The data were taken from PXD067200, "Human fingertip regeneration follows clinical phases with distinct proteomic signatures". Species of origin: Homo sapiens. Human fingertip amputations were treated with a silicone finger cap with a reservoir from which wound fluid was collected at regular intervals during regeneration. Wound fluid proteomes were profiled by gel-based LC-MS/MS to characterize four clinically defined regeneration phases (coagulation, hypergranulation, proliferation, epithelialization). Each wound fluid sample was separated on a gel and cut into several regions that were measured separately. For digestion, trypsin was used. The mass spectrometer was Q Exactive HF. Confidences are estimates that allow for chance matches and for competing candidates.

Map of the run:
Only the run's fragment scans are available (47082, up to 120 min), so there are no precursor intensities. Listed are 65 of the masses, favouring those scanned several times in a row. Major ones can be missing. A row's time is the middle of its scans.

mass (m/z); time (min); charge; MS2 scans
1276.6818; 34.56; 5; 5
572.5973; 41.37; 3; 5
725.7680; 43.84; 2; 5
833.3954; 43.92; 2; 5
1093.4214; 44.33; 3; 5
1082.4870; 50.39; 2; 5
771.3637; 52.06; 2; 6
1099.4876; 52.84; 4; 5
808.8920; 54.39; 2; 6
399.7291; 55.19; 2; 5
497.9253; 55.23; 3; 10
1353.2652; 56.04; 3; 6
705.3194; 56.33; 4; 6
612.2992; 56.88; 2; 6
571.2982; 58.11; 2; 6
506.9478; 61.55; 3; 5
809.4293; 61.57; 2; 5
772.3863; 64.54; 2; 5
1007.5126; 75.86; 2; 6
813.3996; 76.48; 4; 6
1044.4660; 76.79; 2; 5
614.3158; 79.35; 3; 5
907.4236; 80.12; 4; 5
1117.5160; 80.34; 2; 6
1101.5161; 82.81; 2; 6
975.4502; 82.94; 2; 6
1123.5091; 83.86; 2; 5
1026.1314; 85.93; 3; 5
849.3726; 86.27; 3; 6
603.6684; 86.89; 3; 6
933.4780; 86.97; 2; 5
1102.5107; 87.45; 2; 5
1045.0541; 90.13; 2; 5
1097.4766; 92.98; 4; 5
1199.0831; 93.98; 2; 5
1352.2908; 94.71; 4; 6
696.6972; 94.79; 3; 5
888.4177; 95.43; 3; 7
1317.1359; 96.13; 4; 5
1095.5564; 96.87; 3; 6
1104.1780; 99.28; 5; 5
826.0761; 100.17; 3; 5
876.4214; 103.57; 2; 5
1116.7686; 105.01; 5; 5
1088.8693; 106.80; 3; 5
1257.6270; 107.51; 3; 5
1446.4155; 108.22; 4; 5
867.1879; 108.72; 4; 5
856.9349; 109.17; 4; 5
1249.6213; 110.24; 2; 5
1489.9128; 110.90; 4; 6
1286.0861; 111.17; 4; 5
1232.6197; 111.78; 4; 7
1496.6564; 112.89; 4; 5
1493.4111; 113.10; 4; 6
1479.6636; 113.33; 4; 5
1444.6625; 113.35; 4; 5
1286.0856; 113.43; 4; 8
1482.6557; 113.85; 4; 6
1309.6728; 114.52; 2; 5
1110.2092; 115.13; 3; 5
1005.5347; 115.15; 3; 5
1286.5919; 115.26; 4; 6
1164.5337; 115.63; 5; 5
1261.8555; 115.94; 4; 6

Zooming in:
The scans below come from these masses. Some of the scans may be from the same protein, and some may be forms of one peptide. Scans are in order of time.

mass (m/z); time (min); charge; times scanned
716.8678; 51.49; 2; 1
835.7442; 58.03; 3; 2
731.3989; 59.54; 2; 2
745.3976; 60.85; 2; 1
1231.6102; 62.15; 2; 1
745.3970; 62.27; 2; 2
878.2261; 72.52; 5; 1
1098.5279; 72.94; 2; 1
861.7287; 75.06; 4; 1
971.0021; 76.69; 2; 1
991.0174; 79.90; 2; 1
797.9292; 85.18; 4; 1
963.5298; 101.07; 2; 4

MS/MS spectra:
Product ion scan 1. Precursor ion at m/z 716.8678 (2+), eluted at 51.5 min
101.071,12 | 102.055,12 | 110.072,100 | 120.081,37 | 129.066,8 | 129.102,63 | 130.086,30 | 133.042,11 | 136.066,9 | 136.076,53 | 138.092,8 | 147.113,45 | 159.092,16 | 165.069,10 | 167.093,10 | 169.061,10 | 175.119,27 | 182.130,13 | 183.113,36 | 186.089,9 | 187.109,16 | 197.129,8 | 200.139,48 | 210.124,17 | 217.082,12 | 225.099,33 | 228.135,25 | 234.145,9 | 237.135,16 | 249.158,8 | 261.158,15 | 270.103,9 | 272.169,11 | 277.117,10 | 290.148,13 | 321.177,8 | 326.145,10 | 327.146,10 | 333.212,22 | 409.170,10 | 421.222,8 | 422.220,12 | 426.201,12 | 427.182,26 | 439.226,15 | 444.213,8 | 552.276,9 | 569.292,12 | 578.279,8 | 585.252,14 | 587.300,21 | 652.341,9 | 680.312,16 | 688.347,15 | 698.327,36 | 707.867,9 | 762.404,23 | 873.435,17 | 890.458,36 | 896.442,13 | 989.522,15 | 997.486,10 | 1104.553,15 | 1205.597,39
Match: QVTDVQDNSISVK, firm
Ion assignments:
101.071,12 [a1] | 102.055,12 [?] | 110.072,100 [?] | 120.081,37 [?] | 129.066,8 [?] | 129.102,63 [y1-H2O] | 130.086,30 [y1-NH3] | 133.042,11 [?] | 136.066,9 [?] | 136.076,53 [?] | 138.092,8 [?] | 147.113,45 [y1] | 159.092,16 [?] | 165.069,10 [?] | 167.093,10 [?] | 169.061,10 [?] | 175.119,27 [?] | 182.130,13 [?] | 183.113,36 [?] | 186.089,9 [?] | 187.109,16 [?] | 197.129,8 [?] | 200.139,48 [a2] | 210.124,17 [b2-H2O] | 217.082,12 [?] | 225.099,33 [?] | 228.135,25 [b2] | 234.145,9 [?] | 237.135,16 [?] | 249.158,8 [?] | 261.158,15 [?] | 270.103,9 [?] | 272.169,11 [?] | 277.117,10 [?] | 290.148,13 [?] | 321.177,8 [?] | 326.145,10 [?] | 327.146,10 [?] | 333.212,22 [y3] | 409.170,10 [?] | 421.222,8 [?] | 422.220,12 [?] | 426.201,12 [b4-H2O] | 427.182,26 [b4-NH3] | 439.226,15 [?] | 444.213,8 [b4] | 552.276,9 [?] | 569.292,12 [?] | 578.279,8 [?] | 585.252,14 [?] | 587.300,21 [?] | 652.341,9 [?] | 680.312,16 [?] | 688.347,15 [?] | 698.327,36 [?] | 707.867,9 [p-H2O 2+] | 762.404,23 [y7] | 873.435,17 [y8-NH3] | 890.458,36 [y8] | 896.442,13 [?] | 989.522,15 [y9] | 997.486,10 [?] | 1104.553,15 [y10] | 1205.597,39 [y11]

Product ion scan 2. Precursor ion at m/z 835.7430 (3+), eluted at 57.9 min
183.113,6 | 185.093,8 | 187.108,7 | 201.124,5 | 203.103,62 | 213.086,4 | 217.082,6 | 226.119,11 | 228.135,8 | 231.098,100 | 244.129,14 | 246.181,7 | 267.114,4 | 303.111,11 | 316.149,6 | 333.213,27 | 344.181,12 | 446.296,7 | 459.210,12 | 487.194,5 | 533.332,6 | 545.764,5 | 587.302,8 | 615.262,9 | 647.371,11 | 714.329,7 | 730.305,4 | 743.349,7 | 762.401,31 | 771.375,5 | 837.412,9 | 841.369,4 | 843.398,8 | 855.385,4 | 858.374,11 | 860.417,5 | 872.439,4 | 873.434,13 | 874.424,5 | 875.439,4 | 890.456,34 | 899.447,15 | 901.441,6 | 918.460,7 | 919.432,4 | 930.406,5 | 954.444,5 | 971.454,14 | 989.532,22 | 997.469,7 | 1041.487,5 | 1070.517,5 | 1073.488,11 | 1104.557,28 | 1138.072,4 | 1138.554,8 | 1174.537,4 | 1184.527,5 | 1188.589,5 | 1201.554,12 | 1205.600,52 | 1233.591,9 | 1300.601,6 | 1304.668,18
Match: no peptide assigned

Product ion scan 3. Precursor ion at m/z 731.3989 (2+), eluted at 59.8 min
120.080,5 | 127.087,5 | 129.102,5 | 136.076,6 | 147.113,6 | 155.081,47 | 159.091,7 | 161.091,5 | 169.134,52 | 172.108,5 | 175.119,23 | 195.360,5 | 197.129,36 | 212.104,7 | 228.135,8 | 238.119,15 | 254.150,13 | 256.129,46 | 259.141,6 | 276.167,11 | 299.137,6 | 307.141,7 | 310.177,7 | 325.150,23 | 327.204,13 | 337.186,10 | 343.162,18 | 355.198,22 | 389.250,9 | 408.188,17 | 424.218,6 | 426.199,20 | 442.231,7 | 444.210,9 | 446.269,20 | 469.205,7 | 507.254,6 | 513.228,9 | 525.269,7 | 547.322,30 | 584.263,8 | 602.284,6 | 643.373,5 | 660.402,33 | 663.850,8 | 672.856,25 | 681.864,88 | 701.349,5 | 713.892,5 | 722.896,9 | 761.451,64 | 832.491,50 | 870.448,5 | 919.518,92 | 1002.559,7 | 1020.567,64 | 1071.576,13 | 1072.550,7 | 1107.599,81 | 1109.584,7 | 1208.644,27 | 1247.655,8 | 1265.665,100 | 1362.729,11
Match: VPGTSTSATLTGLTR, firm
Ion assignments:
120.080,5 [?] | 127.087,5 [internal PG-CO] | 129.102,5 [?] | 136.076,6 [?] | 147.113,6 [?] | 155.081,47 [internal PG] | 159.091,7 [?] | 161.091,5 [?] | 169.134,52 [a2] | 172.108,5 [?] | 175.119,23 [y1] | 195.360,5 [?] | 197.129,36 [b2] | 212.104,7 [?] | 228.135,8 [?] | 238.119,15 [internal PGT-H2O] | 254.150,13 [b3] | 256.129,46 [internal PGT] | 259.141,6 [y2-NH3] | 276.167,11 [y2] | 299.137,6 [?] | 307.141,7 [?] | 310.177,7 [?] | 325.150,23 [?] | 327.204,13 [a4] | 337.186,10 [b4-H2O] | 343.162,18 [internal PGTS] | 355.198,22 [b4] | 389.250,9 [y3] | 408.188,17 [?] | 424.218,6 [b5-H2O] | 426.199,20 [?] | 442.231,7 [b5] | 444.210,9 [internal PGTST] | 446.269,20 [y4] | 469.205,7 [?] | 507.254,6 [?] | 513.228,9 [?] | 525.269,7 [b6-H2O] | 547.322,30 [y5] | 584.263,8 [?] | 602.284,6 [?] | 643.373,5 [y6-NH3] | 660.402,33 [y6] | 663.850,8 [?] | 672.856,25 [y14-H2O 2+] | 681.864,88 [y14 2+] | 701.349,5 [b8] | 713.892,5 [?] | 722.896,9 [p-NH3 2+] | 761.451,64 [y7] | 832.491,50 [y8] | 870.448,5 [?] | 919.518,92 [y9] | 1002.559,7 [y10-H2O] | 1020.567,64 [y10] | 1071.576,13 [?] | 1072.550,7 [?] | 1107.599,81 [y11] | 1109.584,7 [?] | 1208.644,27 [y12] | 1247.655,8 [y13-H2O] | 1265.665,100 [y13] | 1362.729,11 [y14]

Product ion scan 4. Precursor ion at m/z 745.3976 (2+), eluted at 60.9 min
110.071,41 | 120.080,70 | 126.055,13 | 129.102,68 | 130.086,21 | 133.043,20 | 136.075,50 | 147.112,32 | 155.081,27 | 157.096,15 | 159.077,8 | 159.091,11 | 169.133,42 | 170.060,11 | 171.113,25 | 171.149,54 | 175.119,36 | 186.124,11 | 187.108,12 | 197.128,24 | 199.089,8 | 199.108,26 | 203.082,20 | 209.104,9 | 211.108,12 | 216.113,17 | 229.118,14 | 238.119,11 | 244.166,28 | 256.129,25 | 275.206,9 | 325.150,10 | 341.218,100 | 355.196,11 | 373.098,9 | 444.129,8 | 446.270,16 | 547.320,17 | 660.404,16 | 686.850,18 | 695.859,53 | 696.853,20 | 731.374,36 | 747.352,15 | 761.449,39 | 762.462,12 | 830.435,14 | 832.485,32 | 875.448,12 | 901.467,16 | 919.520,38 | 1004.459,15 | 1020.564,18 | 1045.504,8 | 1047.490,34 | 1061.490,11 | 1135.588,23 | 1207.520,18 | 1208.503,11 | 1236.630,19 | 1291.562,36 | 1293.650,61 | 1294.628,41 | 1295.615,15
Relative to scan 3, this peptide measures about 28.00 Da heavier. Shared peaks include that scan's y1, y4, y5, y6, y7, y8, y9 and y10. Moved by the same mass, divided by the ion's charge: that scan's y11 to 1135.588, y12 to 1236.630, y13 to 1293.650, y14 2+ to 695.859.
Match: VPGTS[Formyl]TSATLTGLTR, good
Ion assignments:
110.071,41 [?] | 120.080,70 [?] | 126.055,13 [?] | 129.102,68 [?] | 130.086,21 [?] | 133.043,20 [?] | 136.075,50 [?] | 147.112,32 [?] | 155.081,27 [?] | 157.096,15 [?] | 159.077,8 [?] | 159.091,11 [?] | 169.133,42 [a2] | 170.060,11 [?] | 171.113,25 [?] | 171.149,54 [?] | 175.119,36 [y1] | 186.124,11 [?] | 187.108,12 [?] | 197.128,24 [b2] | 199.089,8 [?] | 199.108,26 [?] | 203.082,20 [?] | 209.104,9 [?] | 211.108,12 [?] | 216.113,17 [?] | 229.118,14 [?] | 238.119,11 [internal PGT-H2O] | 244.166,28 [?] | 256.129,25 [internal PGT] | 275.206,9 [?] | 325.150,10 [?] | 341.218,100 [?] | 355.196,11 [b4] | 373.098,9 [?] | 444.129,8 [?] | 446.270,16 [y4] | 547.320,17 [y5] | 660.404,16 [y6] | 686.850,18 [y14-H2O 2+] | 695.859,53 [y14 2+] | 696.853,20 [?] | 731.374,36 [?] | 747.352,15 [?] | 761.449,39 [y7] | 762.462,12 [?] | 830.435,14 [?] | 832.485,32 [y8] | 875.448,12 [?] | 901.467,16 [?] | 919.520,38 [y9] | 1004.459,15 [?] | 1020.564,18 [y10] | 1045.504,8 [?] | 1047.490,34 [?] | 1061.490,11 [?] | 1135.588,23 [y11] | 1207.520,18 [?] | 1208.503,11 [?] | 1236.630,19 [y12] | 1291.562,36 [?] | 1293.650,61 [y13] | 1294.628,41 [?] | 1295.615,15 [?]

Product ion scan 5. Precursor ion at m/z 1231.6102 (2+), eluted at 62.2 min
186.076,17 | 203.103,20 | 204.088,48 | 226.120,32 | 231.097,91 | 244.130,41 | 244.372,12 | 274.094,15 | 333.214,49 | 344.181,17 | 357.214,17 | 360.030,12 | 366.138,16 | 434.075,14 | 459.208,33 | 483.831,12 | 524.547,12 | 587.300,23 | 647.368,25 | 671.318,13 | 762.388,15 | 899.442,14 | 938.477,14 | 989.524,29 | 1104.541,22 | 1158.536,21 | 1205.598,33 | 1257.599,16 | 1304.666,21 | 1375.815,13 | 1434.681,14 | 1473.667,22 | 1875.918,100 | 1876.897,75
Against scan 1, this peptide measures about 1029.48 Da heavier. Shared peaks include that scan's y3, y7, y9, y10 and y11. Shifted by that mass: scan 1's b2 to 1257.599 (b11 here), b4 to 1473.667 (b13 here).
Match: TEIDKPSQMQVTDVQDNSISVK, firm
Ion assignments:
186.076,17 [?] | 203.103,20 [a2] | 204.088,48 [?] | 226.120,32 [?] | 231.097,91 [b2] | 244.130,41 [internal DK] | 244.372,12 [?] | 274.094,15 [?] | 333.214,49 [y3] | 344.181,17 [b3] | 357.214,17 [internal IDK] | 360.030,12 [?] | 366.138,16 [?] | 434.075,14 [?] | 459.208,33 [b4] | 483.831,12 [?] | 524.547,12 [?] | 587.300,23 [b5] | 647.368,25 [y6] | 671.318,13 [b12-NH3 2+] | 762.388,15 [y7] | 899.442,14 [b8] | 938.477,14 [y17 2+] | 989.524,29 [y9] | 1104.541,22 [y10] | 1158.536,21 [b10] | 1205.598,33 [y11] | 1257.599,16 [b11] | 1304.666,21 [y12] | 1375.815,13 [?] | 1434.681,14 [?] | 1473.667,22 [b13] | 1875.918,100 [y17] | 1876.897,75 [?]

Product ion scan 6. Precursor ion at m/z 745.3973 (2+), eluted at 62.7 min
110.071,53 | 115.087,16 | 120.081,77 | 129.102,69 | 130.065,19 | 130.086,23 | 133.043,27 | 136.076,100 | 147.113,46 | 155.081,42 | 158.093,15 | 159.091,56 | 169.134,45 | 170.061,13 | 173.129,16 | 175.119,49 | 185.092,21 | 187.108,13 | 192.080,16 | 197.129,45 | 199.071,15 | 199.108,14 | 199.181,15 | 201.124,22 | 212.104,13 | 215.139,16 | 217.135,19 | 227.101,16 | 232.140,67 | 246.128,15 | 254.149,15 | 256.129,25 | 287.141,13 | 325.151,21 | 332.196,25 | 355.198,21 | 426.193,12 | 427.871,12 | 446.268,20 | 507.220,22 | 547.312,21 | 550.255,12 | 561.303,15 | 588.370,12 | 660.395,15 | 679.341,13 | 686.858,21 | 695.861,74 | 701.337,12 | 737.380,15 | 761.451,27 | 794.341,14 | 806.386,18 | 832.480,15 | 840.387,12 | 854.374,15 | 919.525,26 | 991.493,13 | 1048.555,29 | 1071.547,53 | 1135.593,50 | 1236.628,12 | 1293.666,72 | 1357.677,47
Same precursor as scan 4, but 2 min later. A modification may sit on another residue here, which would move the fragments between the two sites. The peaks in common include that scan's y6, y7, y8, y9, y11, y12, y13 and y14 2+.
Match: VPGTST[Formyl]SATLTGLTR, fair / VPGTS[Formyl]TSATLTGLTR, speculative / VPGTSTS[Formyl]ATLTGLTR, speculative
The site of the modification is ambiguous.
Ion assignments for the first candidate:
110.071,53 [?] | 115.087,16 [?] | 120.081,77 [?] | 129.102,69 [?] | 130.065,19 [?] | 130.086,23 [?] | 133.043,27 [?] | 136.076,100 [?] | 147.113,46 [?] | 155.081,42 [?] | 158.093,15 [y1-NH3] | 159.091,56 [?] | 169.134,45 [a2] | 170.061,13 [?] | 173.129,16 [?] | 175.119,49 [y1] | 185.092,21 [?] | 187.108,13 [?] | 192.080,16 [?] | 197.129,45 [b2] | 199.071,15 [?] | 199.108,14 [?] | 199.181,15 [?] | 201.124,22 [?] | 212.104,13 [?] | 215.139,16 [?] | 217.135,19 [?] | 227.101,16 [?] | 232.140,67 [?] | 246.128,15 [?] | 254.149,15 [b3] | 256.129,25 [internal PGT] | 287.141,13 [?] | 325.151,21 [?] | 332.196,25 [?] | 355.198,21 [b4] | 426.193,12 [?] | 427.871,12 [?] | 446.268,20 [y4] | 507.220,22 [?] | 547.312,21 [y5] | 550.255,12 [?] | 561.303,15 [?] | 588.370,12 [?] | 660.395,15 [y6] | 679.341,13 [?] | 686.858,21 [y14-H2O 2+] | 695.861,74 [y14 2+] | 701.337,12 [?] | 737.380,15 [?] | 761.451,27 [y7] | 794.341,14 [?] | 806.386,18 [?] | 832.480,15 [y8] | 840.387,12 [?] | 854.374,15 [?] | 919.525,26 [y9] | 991.493,13 [?] | 1048.555,29 [y10] | 1071.547,53 [?] | 1135.593,50 [y11] | 1236.628,12 [y12] | 1293.666,72 [y13] | 1357.677,47 [?]

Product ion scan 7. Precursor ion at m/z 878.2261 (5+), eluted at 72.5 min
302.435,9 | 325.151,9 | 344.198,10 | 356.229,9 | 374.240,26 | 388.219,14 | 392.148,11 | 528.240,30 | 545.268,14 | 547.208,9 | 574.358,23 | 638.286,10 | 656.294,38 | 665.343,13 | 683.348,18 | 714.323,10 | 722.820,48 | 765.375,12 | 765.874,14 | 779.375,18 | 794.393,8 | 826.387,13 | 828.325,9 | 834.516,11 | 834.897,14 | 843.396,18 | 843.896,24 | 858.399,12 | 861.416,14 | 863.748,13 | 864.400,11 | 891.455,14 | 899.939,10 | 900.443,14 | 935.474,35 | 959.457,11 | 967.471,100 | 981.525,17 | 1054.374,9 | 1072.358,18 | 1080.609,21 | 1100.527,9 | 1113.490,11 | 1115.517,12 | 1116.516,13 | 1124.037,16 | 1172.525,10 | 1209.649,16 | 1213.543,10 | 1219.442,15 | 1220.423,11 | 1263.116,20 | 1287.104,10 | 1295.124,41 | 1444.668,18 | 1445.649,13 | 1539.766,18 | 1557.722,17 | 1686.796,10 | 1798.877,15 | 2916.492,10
Match: TPFVTHPGYDTGNGIQLPGTSGQQPSVGQQM[Oxidation]IFEEHGFRR, tentative
Ion assignments:
302.435,9 [?] | 325.151,9 [?] | 344.198,10 [internal PFV] | 356.229,9 [?] | 374.240,26 [?] | 388.219,14 [?] | 392.148,11 [?] | 528.240,30 [internal PGTSGQ] | 545.268,14 [?] | 547.208,9 [?] | 574.358,23 [?] | 638.286,10 [?] | 656.294,38 [?] | 665.343,13 [b6-H2O] | 683.348,18 [b6] | 714.323,10 [b14-NH3 2+] | 722.820,48 [b14 2+] | 765.375,12 [?] | 765.874,14 [?] | 779.375,18 [b15 2+] | 794.393,8 [?] | 826.387,13 [?] | 828.325,9 [?] | 834.516,11 [?] | 834.897,14 [b16-NH3 2+] | 843.396,18 [b16 2+] | 843.896,24 [b16 2+ 13C] | 858.399,12 [?] | 861.416,14 [?] | 863.748,13 [y23 3+] | 864.400,11 [?] | 891.455,14 [?] | 899.939,10 [b17 2+] | 900.443,14 [b17 2+ 13C] | 935.474,35 [y16-CH4SO 2+] | 959.457,11 [?] | 967.471,100 [y16 2+] | 981.525,17 [?] | 1054.374,9 [?] | 1072.358,18 [?] | 1080.609,21 [?] | 1100.527,9 [?] | 1113.490,11 [?] | 1115.517,12 [b10] | 1116.516,13 [b10 13C] | 1124.037,16 [y19 2+] | 1172.525,10 [?] | 1209.649,16 [?] | 1213.543,10 [?] | 1219.442,15 [?] | 1220.423,11 [?] | 1263.116,20 [y23-CH4SO 2+] | 1287.104,10 [?] | 1295.124,41 [y23 2+] | 1444.668,18 [b14] | 1445.649,13 [?] | 1539.766,18 [?] | 1557.722,17 [b15] | 1686.796,10 [?] | 1798.877,15 [b17] | 2916.492,10 [?]

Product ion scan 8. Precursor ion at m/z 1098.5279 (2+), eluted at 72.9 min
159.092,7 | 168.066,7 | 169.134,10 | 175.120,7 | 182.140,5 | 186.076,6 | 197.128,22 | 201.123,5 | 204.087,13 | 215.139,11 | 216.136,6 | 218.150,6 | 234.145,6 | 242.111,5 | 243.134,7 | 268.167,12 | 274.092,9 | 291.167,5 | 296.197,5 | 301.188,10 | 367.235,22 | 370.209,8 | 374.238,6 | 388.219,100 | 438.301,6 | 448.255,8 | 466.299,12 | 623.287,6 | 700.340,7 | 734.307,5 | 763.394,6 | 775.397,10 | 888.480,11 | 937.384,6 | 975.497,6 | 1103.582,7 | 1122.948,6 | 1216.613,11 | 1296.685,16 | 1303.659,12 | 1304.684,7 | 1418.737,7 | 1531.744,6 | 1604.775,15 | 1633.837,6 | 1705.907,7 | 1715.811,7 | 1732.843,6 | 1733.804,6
Match: ITYGETGGNSPVQEFT[Formyl]VPGSK, tentative
Ion assignments:
159.092,7 [?] | 168.066,7 [?] | 169.134,10 [?] | 175.120,7 [?] | 182.140,5 [?] | 186.076,6 [?] | 197.128,22 [b2-H2O] | 201.123,5 [?] | 204.087,13 [?] | 215.139,11 [b2] | 216.136,6 [y2-H2O] | 218.150,6 [?] | 234.145,6 [y2] | 242.111,5 [internal PGS] | 243.134,7 [?] | 268.167,12 [?] | 274.092,9 [?] | 291.167,5 [y3] | 296.197,5 [?] | 301.188,10 [?] | 367.235,22 [?] | 370.209,8 [y4-H2O] | 374.238,6 [?] | 388.219,100 [y4] | 438.301,6 [?] | 448.255,8 [?] | 466.299,12 [?] | 623.287,6 [?] | 700.340,7 [y13-H2O 2+] | 734.307,5 [?] | 763.394,6 [y7] | 775.397,10 [?] | 888.480,11 [?] | 937.384,6 [?] | 975.497,6 [?] | 1103.582,7 [?] | 1122.948,6 [?] | 1216.613,11 [y11] | 1296.685,16 [?] | 1303.659,12 [y12] | 1304.684,7 [?] | 1418.737,7 [?] | 1531.744,6 [y15] | 1604.775,15 [?] | 1633.837,6 [?] | 1705.907,7 [?] | 1715.811,7 [?] | 1732.843,6 [?] | 1733.804,6 [?]

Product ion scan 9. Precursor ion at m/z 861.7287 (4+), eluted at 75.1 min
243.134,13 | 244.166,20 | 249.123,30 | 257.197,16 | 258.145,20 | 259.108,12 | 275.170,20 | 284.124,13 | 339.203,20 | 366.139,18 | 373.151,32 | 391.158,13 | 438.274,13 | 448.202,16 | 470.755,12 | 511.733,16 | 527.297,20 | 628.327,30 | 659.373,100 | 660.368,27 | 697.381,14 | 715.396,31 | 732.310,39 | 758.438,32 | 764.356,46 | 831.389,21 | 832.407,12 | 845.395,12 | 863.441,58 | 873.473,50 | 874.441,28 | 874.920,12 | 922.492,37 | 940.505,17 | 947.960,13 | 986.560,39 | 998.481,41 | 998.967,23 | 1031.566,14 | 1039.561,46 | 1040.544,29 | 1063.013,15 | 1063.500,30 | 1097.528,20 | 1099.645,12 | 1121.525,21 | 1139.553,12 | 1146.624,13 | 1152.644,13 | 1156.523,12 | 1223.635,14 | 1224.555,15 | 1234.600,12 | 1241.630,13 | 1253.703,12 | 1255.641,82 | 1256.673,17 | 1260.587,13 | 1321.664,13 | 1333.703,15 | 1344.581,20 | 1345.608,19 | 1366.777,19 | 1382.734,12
Match: KKTDELPQLVTLPHPNLHGPEILDVPSTVQK, firm
Ion assignments:
243.134,13 [?] | 244.166,20 [?] | 249.123,30 [?] | 257.197,16 [b2] | 258.145,20 [y2-NH3] | 259.108,12 [?] | 275.170,20 [y2] | 284.124,13 [internal GPE] | 339.203,20 [internal LPQ] | 366.139,18 [?] | 373.151,32 [?] | 391.158,13 [?] | 438.274,13 [?] | 448.202,16 [?] | 470.755,12 [b8 2+] | 511.733,16 [?] | 527.297,20 [b9 2+] | 628.327,30 [?] | 659.373,100 [y6] | 660.368,27 [?] | 697.381,14 [b6-H2O] | 715.396,31 [b6] | 732.310,39 [?] | 758.438,32 [y7] | 764.356,46 [?] | 831.389,21 [?] | 832.407,12 [?] | 845.395,12 [?] | 863.441,58 [?] | 873.473,50 [y8] | 874.441,28 [?] | 874.920,12 [?] | 922.492,37 [y17 2+] | 940.505,17 [b8] | 947.960,13 [?] | 986.560,39 [y9] | 998.481,41 [?] | 998.967,23 [?] | 1031.566,14 [b18 2+] | 1039.561,46 [y19 2+] | 1040.544,29 [?] | 1063.013,15 [?] | 1063.500,30 [?] | 1097.528,20 [?] | 1099.645,12 [y10] | 1121.525,21 [?] | 1139.553,12 [?] | 1146.624,13 [y21 2+] | 1152.644,13 [b10] | 1156.523,12 [?] | 1223.635,14 [?] | 1224.555,15 [?] | 1234.600,12 [?] | 1241.630,13 [?] | 1253.703,12 [b11] | 1255.641,82 [?] | 1256.673,17 [?] | 1260.587,13 [?] | 1321.664,13 [?] | 1333.703,15 [?] | 1344.581,20 [?] | 1345.608,19 [?] | 1366.777,19 [b12] | 1382.734,12 [y13]

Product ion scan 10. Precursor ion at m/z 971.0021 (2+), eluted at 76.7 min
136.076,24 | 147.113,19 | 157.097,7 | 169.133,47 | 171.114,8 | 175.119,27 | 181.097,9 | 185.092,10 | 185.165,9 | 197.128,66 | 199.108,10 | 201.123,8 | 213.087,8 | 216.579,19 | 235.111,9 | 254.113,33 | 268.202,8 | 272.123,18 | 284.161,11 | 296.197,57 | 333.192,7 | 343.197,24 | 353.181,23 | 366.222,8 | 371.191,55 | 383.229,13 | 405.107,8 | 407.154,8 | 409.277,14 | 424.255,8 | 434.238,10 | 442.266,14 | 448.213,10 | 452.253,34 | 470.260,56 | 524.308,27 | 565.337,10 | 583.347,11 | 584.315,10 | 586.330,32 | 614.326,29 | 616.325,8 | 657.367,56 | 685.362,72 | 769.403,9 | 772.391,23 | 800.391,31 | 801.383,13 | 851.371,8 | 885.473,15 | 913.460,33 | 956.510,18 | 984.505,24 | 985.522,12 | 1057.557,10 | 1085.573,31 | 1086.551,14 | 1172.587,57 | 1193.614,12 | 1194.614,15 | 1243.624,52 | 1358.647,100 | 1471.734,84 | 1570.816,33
Match: SSPVVIDAS[Formyl]TAIDAPSNLR, tentative / SSPVVIDAST[Formyl]AIDAPSNLR, speculative / SSPVVIDASTAIDAPS[Formyl]NLR, speculative
The site of the modification is ambiguous.
Ion assignments for the first candidate:
136.076,24 [?] | 147.113,19 [?] | 157.097,7 [internal SP-CO] | 169.133,47 [internal PV-CO] | 171.114,8 [?] | 175.119,27 [y1] | 181.097,9 [?] | 185.092,10 [internal SP] | 185.165,9 [?] | 197.128,66 [internal PV] | 199.108,10 [?] | 201.123,8 [?] | 213.087,8 [?] | 216.579,19 [?] | 235.111,9 [?] | 254.113,33 [b3-H2O] | 268.202,8 [?] | 272.123,18 [b3] | 284.161,11 [internal SPV] | 296.197,57 [internal PVV] | 333.192,7 [?] | 343.197,24 [a4] | 353.181,23 [b4-H2O] | 366.222,8 [?] | 371.191,55 [b4] | 383.229,13 [internal SPVV] | 405.107,8 [?] | 407.154,8 [?] | 409.277,14 [internal PVVI] | 424.255,8 [?] | 434.238,10 [?] | 442.266,14 [a5] | 448.213,10 [?] | 452.253,34 [b5-H2O] | 470.260,56 [b5] | 524.308,27 [internal PVVID] | 565.337,10 [b6-H2O] | 583.347,11 [b6] | 584.315,10 [?] | 586.330,32 [y5] | 614.326,29 [?] | 616.325,8 [?] | 657.367,56 [y6] | 685.362,72 [?] | 769.403,9 [b8] | 772.391,23 [y7] | 800.391,31 [?] | 801.383,13 [?] | 851.371,8 [?] | 885.473,15 [y8] | 913.460,33 [?] | 956.510,18 [y9] | 984.505,24 [?] | 985.522,12 [?] | 1057.557,10 [y10] | 1085.573,31 [?] | 1086.551,14 [?] | 1172.587,57 [y11] | 1193.614,12 [?] | 1194.614,15 [?] | 1243.624,52 [y12] | 1358.647,100 [y13] | 1471.734,84 [y14] | 1570.816,33 [y15]

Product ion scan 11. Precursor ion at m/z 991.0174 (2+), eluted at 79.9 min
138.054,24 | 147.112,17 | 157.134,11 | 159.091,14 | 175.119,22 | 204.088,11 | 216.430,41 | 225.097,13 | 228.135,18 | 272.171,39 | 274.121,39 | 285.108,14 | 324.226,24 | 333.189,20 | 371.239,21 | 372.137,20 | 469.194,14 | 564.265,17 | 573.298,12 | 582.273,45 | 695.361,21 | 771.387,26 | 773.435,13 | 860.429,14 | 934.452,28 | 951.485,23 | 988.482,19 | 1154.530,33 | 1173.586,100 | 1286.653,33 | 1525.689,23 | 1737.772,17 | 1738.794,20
Match: [Delta:H(2)C(2)]-EESPLLIGQQSTVSDVPR, good
Ion assignments:
138.054,24 [?] | 147.112,17 [?] | 157.134,11 [?] | 159.091,14 [?] | 175.119,22 [y1] | 204.088,11 [?] | 216.430,41 [?] | 225.097,13 [?] | 228.135,18 [?] | 272.171,39 [y2] | 274.121,39 [?] | 285.108,14 [b2] | 324.226,24 [internal PLL] | 333.189,20 [?] | 371.239,21 [y3] | 372.137,20 [b3] | 469.194,14 [b4] | 564.265,17 [b5-H2O] | 573.298,12 [y5] | 582.273,45 [b5] | 695.361,21 [b6] | 771.387,26 [?] | 773.435,13 [?] | 860.429,14 [?] | 934.452,28 [?] | 951.485,23 [?] | 988.482,19 [?] | 1154.530,33 [?] | 1173.586,100 [y11] | 1286.653,33 [y12] | 1525.689,23 [?] | 1737.772,17 [?] | 1738.794,20 [?]

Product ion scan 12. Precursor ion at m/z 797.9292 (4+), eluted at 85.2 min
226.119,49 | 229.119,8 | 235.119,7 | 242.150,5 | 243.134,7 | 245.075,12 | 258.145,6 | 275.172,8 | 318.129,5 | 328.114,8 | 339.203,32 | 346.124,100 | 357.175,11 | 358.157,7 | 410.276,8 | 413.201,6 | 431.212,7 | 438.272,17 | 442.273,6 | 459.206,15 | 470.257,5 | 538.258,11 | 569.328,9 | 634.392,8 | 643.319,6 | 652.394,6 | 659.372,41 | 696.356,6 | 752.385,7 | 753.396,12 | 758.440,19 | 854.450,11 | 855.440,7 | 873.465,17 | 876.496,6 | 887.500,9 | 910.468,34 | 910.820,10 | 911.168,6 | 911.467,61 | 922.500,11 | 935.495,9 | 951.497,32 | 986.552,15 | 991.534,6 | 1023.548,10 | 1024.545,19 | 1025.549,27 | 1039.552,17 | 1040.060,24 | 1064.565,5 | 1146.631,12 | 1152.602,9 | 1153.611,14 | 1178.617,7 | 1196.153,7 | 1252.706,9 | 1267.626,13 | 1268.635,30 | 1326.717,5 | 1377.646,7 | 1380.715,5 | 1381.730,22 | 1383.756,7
Match: TDELPQLVTLPHPNLHGPEILDVPSTVQK with an M+1 precursor, fair / TDELPQ[Deamidated]LVTLPHPNLHGPEILDVPSTVQK, speculative
The 1 Da shift has two readings: isotope or deamidation.
Ion assignments for the first candidate:
226.119,49 [?] | 229.119,8 [?] | 235.119,7 [?] | 242.150,5 [?] | 243.134,7 [?] | 245.075,12 [?] | 258.145,6 [y2-NH3] | 275.172,8 [y2] | 318.129,5 [a3] | 328.114,8 [b3-H2O] | 339.203,32 [internal LPQ] | 346.124,100 [b3] | 357.175,11 [?] | 358.157,7 [?] | 410.276,8 [?] | 413.201,6 [?] | 431.212,7 [a4] | 438.272,17 [internal PQLV] | 442.273,6 [?] | 459.206,15 [b4] | 470.257,5 [?] | 538.258,11 [?] | 569.328,9 [?] | 634.392,8 [?] | 643.319,6 [?] | 652.394,6 [?] | 659.372,41 [y6] | 696.356,6 [internal PHPNLH] | 752.385,7 [?] | 753.396,12 [?] | 758.440,19 [y7] | 854.450,11 [?] | 855.440,7 [?] | 873.465,17 [y8] | 876.496,6 [?] | 887.500,9 [?] | 910.468,34 [?] | 910.820,10 [?] | 911.168,6 [?] | 911.467,61 [?] | 922.500,11 [y17 2+] | 935.495,9 [?] | 951.497,32 [?] | 986.552,15 [y9] | 991.534,6 [?] | 1023.548,10 [?] | 1024.545,19 [?] | 1025.549,27 [?] | 1039.552,17 [y19 2+] | 1040.060,24 [y19 2+ 13C] | 1064.565,5 [?] | 1146.631,12 [y21 2+] | 1152.602,9 [?] | 1153.611,14 [?] | 1178.617,7 [?] | 1196.153,7 [y22 2+] | 1252.706,9 [y23 2+] | 1267.626,13 [?] | 1268.635,30 [?] | 1326.717,5 [b12-H2O] | 1377.646,7 [?] | 1380.715,5 [?] | 1381.730,22 [?] | 1383.756,7 [?]

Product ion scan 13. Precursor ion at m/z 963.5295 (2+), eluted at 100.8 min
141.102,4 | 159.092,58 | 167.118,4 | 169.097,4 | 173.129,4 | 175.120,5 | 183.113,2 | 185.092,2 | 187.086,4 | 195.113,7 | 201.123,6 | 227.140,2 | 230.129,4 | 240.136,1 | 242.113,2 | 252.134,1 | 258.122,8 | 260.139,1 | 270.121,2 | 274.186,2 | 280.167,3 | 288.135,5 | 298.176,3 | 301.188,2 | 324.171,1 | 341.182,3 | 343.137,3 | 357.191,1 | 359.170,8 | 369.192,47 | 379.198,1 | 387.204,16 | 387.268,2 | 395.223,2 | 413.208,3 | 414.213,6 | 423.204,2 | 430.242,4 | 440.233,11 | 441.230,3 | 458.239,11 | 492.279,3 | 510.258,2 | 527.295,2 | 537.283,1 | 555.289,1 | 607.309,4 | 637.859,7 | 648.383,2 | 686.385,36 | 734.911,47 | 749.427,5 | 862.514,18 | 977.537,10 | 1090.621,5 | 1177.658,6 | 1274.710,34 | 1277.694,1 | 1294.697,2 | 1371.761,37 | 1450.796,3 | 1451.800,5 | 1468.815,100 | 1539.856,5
Match: VTWAPPPSIDLTNFLVR, firm
Ion assignments:
141.102,4 [internal AP-CO] | 159.092,58 [immonium W] | 167.118,4 [internal PP-CO] | 169.097,4 [internal AP] | 173.129,4 [a2] | 175.120,5 [y1] | 183.113,2 [b2-H2O] | 185.092,2 [internal PS] | 187.086,4 [?] | 195.113,7 [internal PP] | 201.123,6 [b2] | 227.140,2 [?] | 230.129,4 [internal WA-CO] | 240.136,1 [?] | 242.113,2 [?] | 252.134,1 [?] | 258.122,8 [internal WA] | 260.139,1 [internal TW-CO] | 270.121,2 [?] | 274.186,2 [y2] | 280.167,3 [internal PSI-H2O] | 288.135,5 [internal TW] | 298.176,3 [internal PSI] | 301.188,2 [?] | 324.171,1 [?] | 341.182,3 [?] | 343.137,3 [?] | 357.191,1 [?] | 359.170,8 [internal TWA] | 369.192,47 [b3-H2O] | 379.198,1 [internal PPPS] | 387.204,16 [b3] | 387.268,2 [y3] | 395.223,2 [?] | 413.208,3 [?] | 414.213,6 [?] | 423.204,2 [?] | 430.242,4 [a4] | 440.233,11 [b4-H2O] | 441.230,3 [?] | 458.239,11 [b4] | 492.279,3 [internal PPPSI] | 510.258,2 [internal PPSID] | 527.295,2 [a5] | 537.283,1 [b5-H2O] | 555.289,1 [b5] | 607.309,4 [internal PPPSID] | 637.859,7 [y11 2+] | 648.383,2 [y5] | 686.385,36 [y12 2+] | 734.911,47 [y13 2+] | 749.427,5 [y6] | 862.514,18 [y7] | 977.537,10 [y8] | 1090.621,5 [y9] | 1177.658,6 [y10] | 1274.710,34 [y11] | 1277.694,1 [?] | 1294.697,2 [?] | 1371.761,37 [y12] | 1450.796,3 [y13-H2O] | 1451.800,5 [y13-NH3] | 1468.815,100 [y13] | 1539.856,5 [y14]

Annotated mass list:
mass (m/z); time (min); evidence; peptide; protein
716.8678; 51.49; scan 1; QVTDVQDNSISVK; FN1
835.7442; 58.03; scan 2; unknown; -
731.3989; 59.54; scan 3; VPGTSTSATLTGLTR; FN1
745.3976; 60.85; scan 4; VPGTS[Formyl]TSATLTGLTR; FN1
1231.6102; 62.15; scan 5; TEIDKPSQMQVTDVQDNSISVK; FN1
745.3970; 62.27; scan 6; VPGTST[Formyl]SATLTGLTR (site uncertain); FN1
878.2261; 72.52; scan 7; TPFVTHPGYDTGNGIQLPGTSGQQPSVGQQM[Oxidation]IFEEHGFRR (uncertain); FN1, if the peptide is right
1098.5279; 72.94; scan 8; ITYGETGGNSPVQEFT[Formyl]VPGSK (only a guess); FN1, if the peptide is right
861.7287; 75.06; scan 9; KKTDELPQLVTLPHPNLHGPEILDVPSTVQK; FN1
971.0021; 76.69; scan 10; SSPVVIDAS[Formyl]TAIDAPSNLR (site uncertain); FN1
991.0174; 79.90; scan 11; [Delta:H(2)C(2)]-EESPLLIGQQSTVSDVPR; FN1
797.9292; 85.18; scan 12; TDELPQLVTLPHPNLHGPEILDVPSTVQK with an M+1 precursor (uncertain); FN1
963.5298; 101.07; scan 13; VTWAPPPSIDLTNFLVR; FN1

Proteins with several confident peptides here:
- Scans 1, 3, 4, 5, 6, 9, 10, 11, 12 and 13: 8 peptides of Fibronectin (FN1, P02751). These scans cover residues 1376-1392, 1526-1543, 1631-1652, 1983-2001, 2080-2110 and 2241-2255 of its 2477 residues. Scans 7 and 8 may belong here too.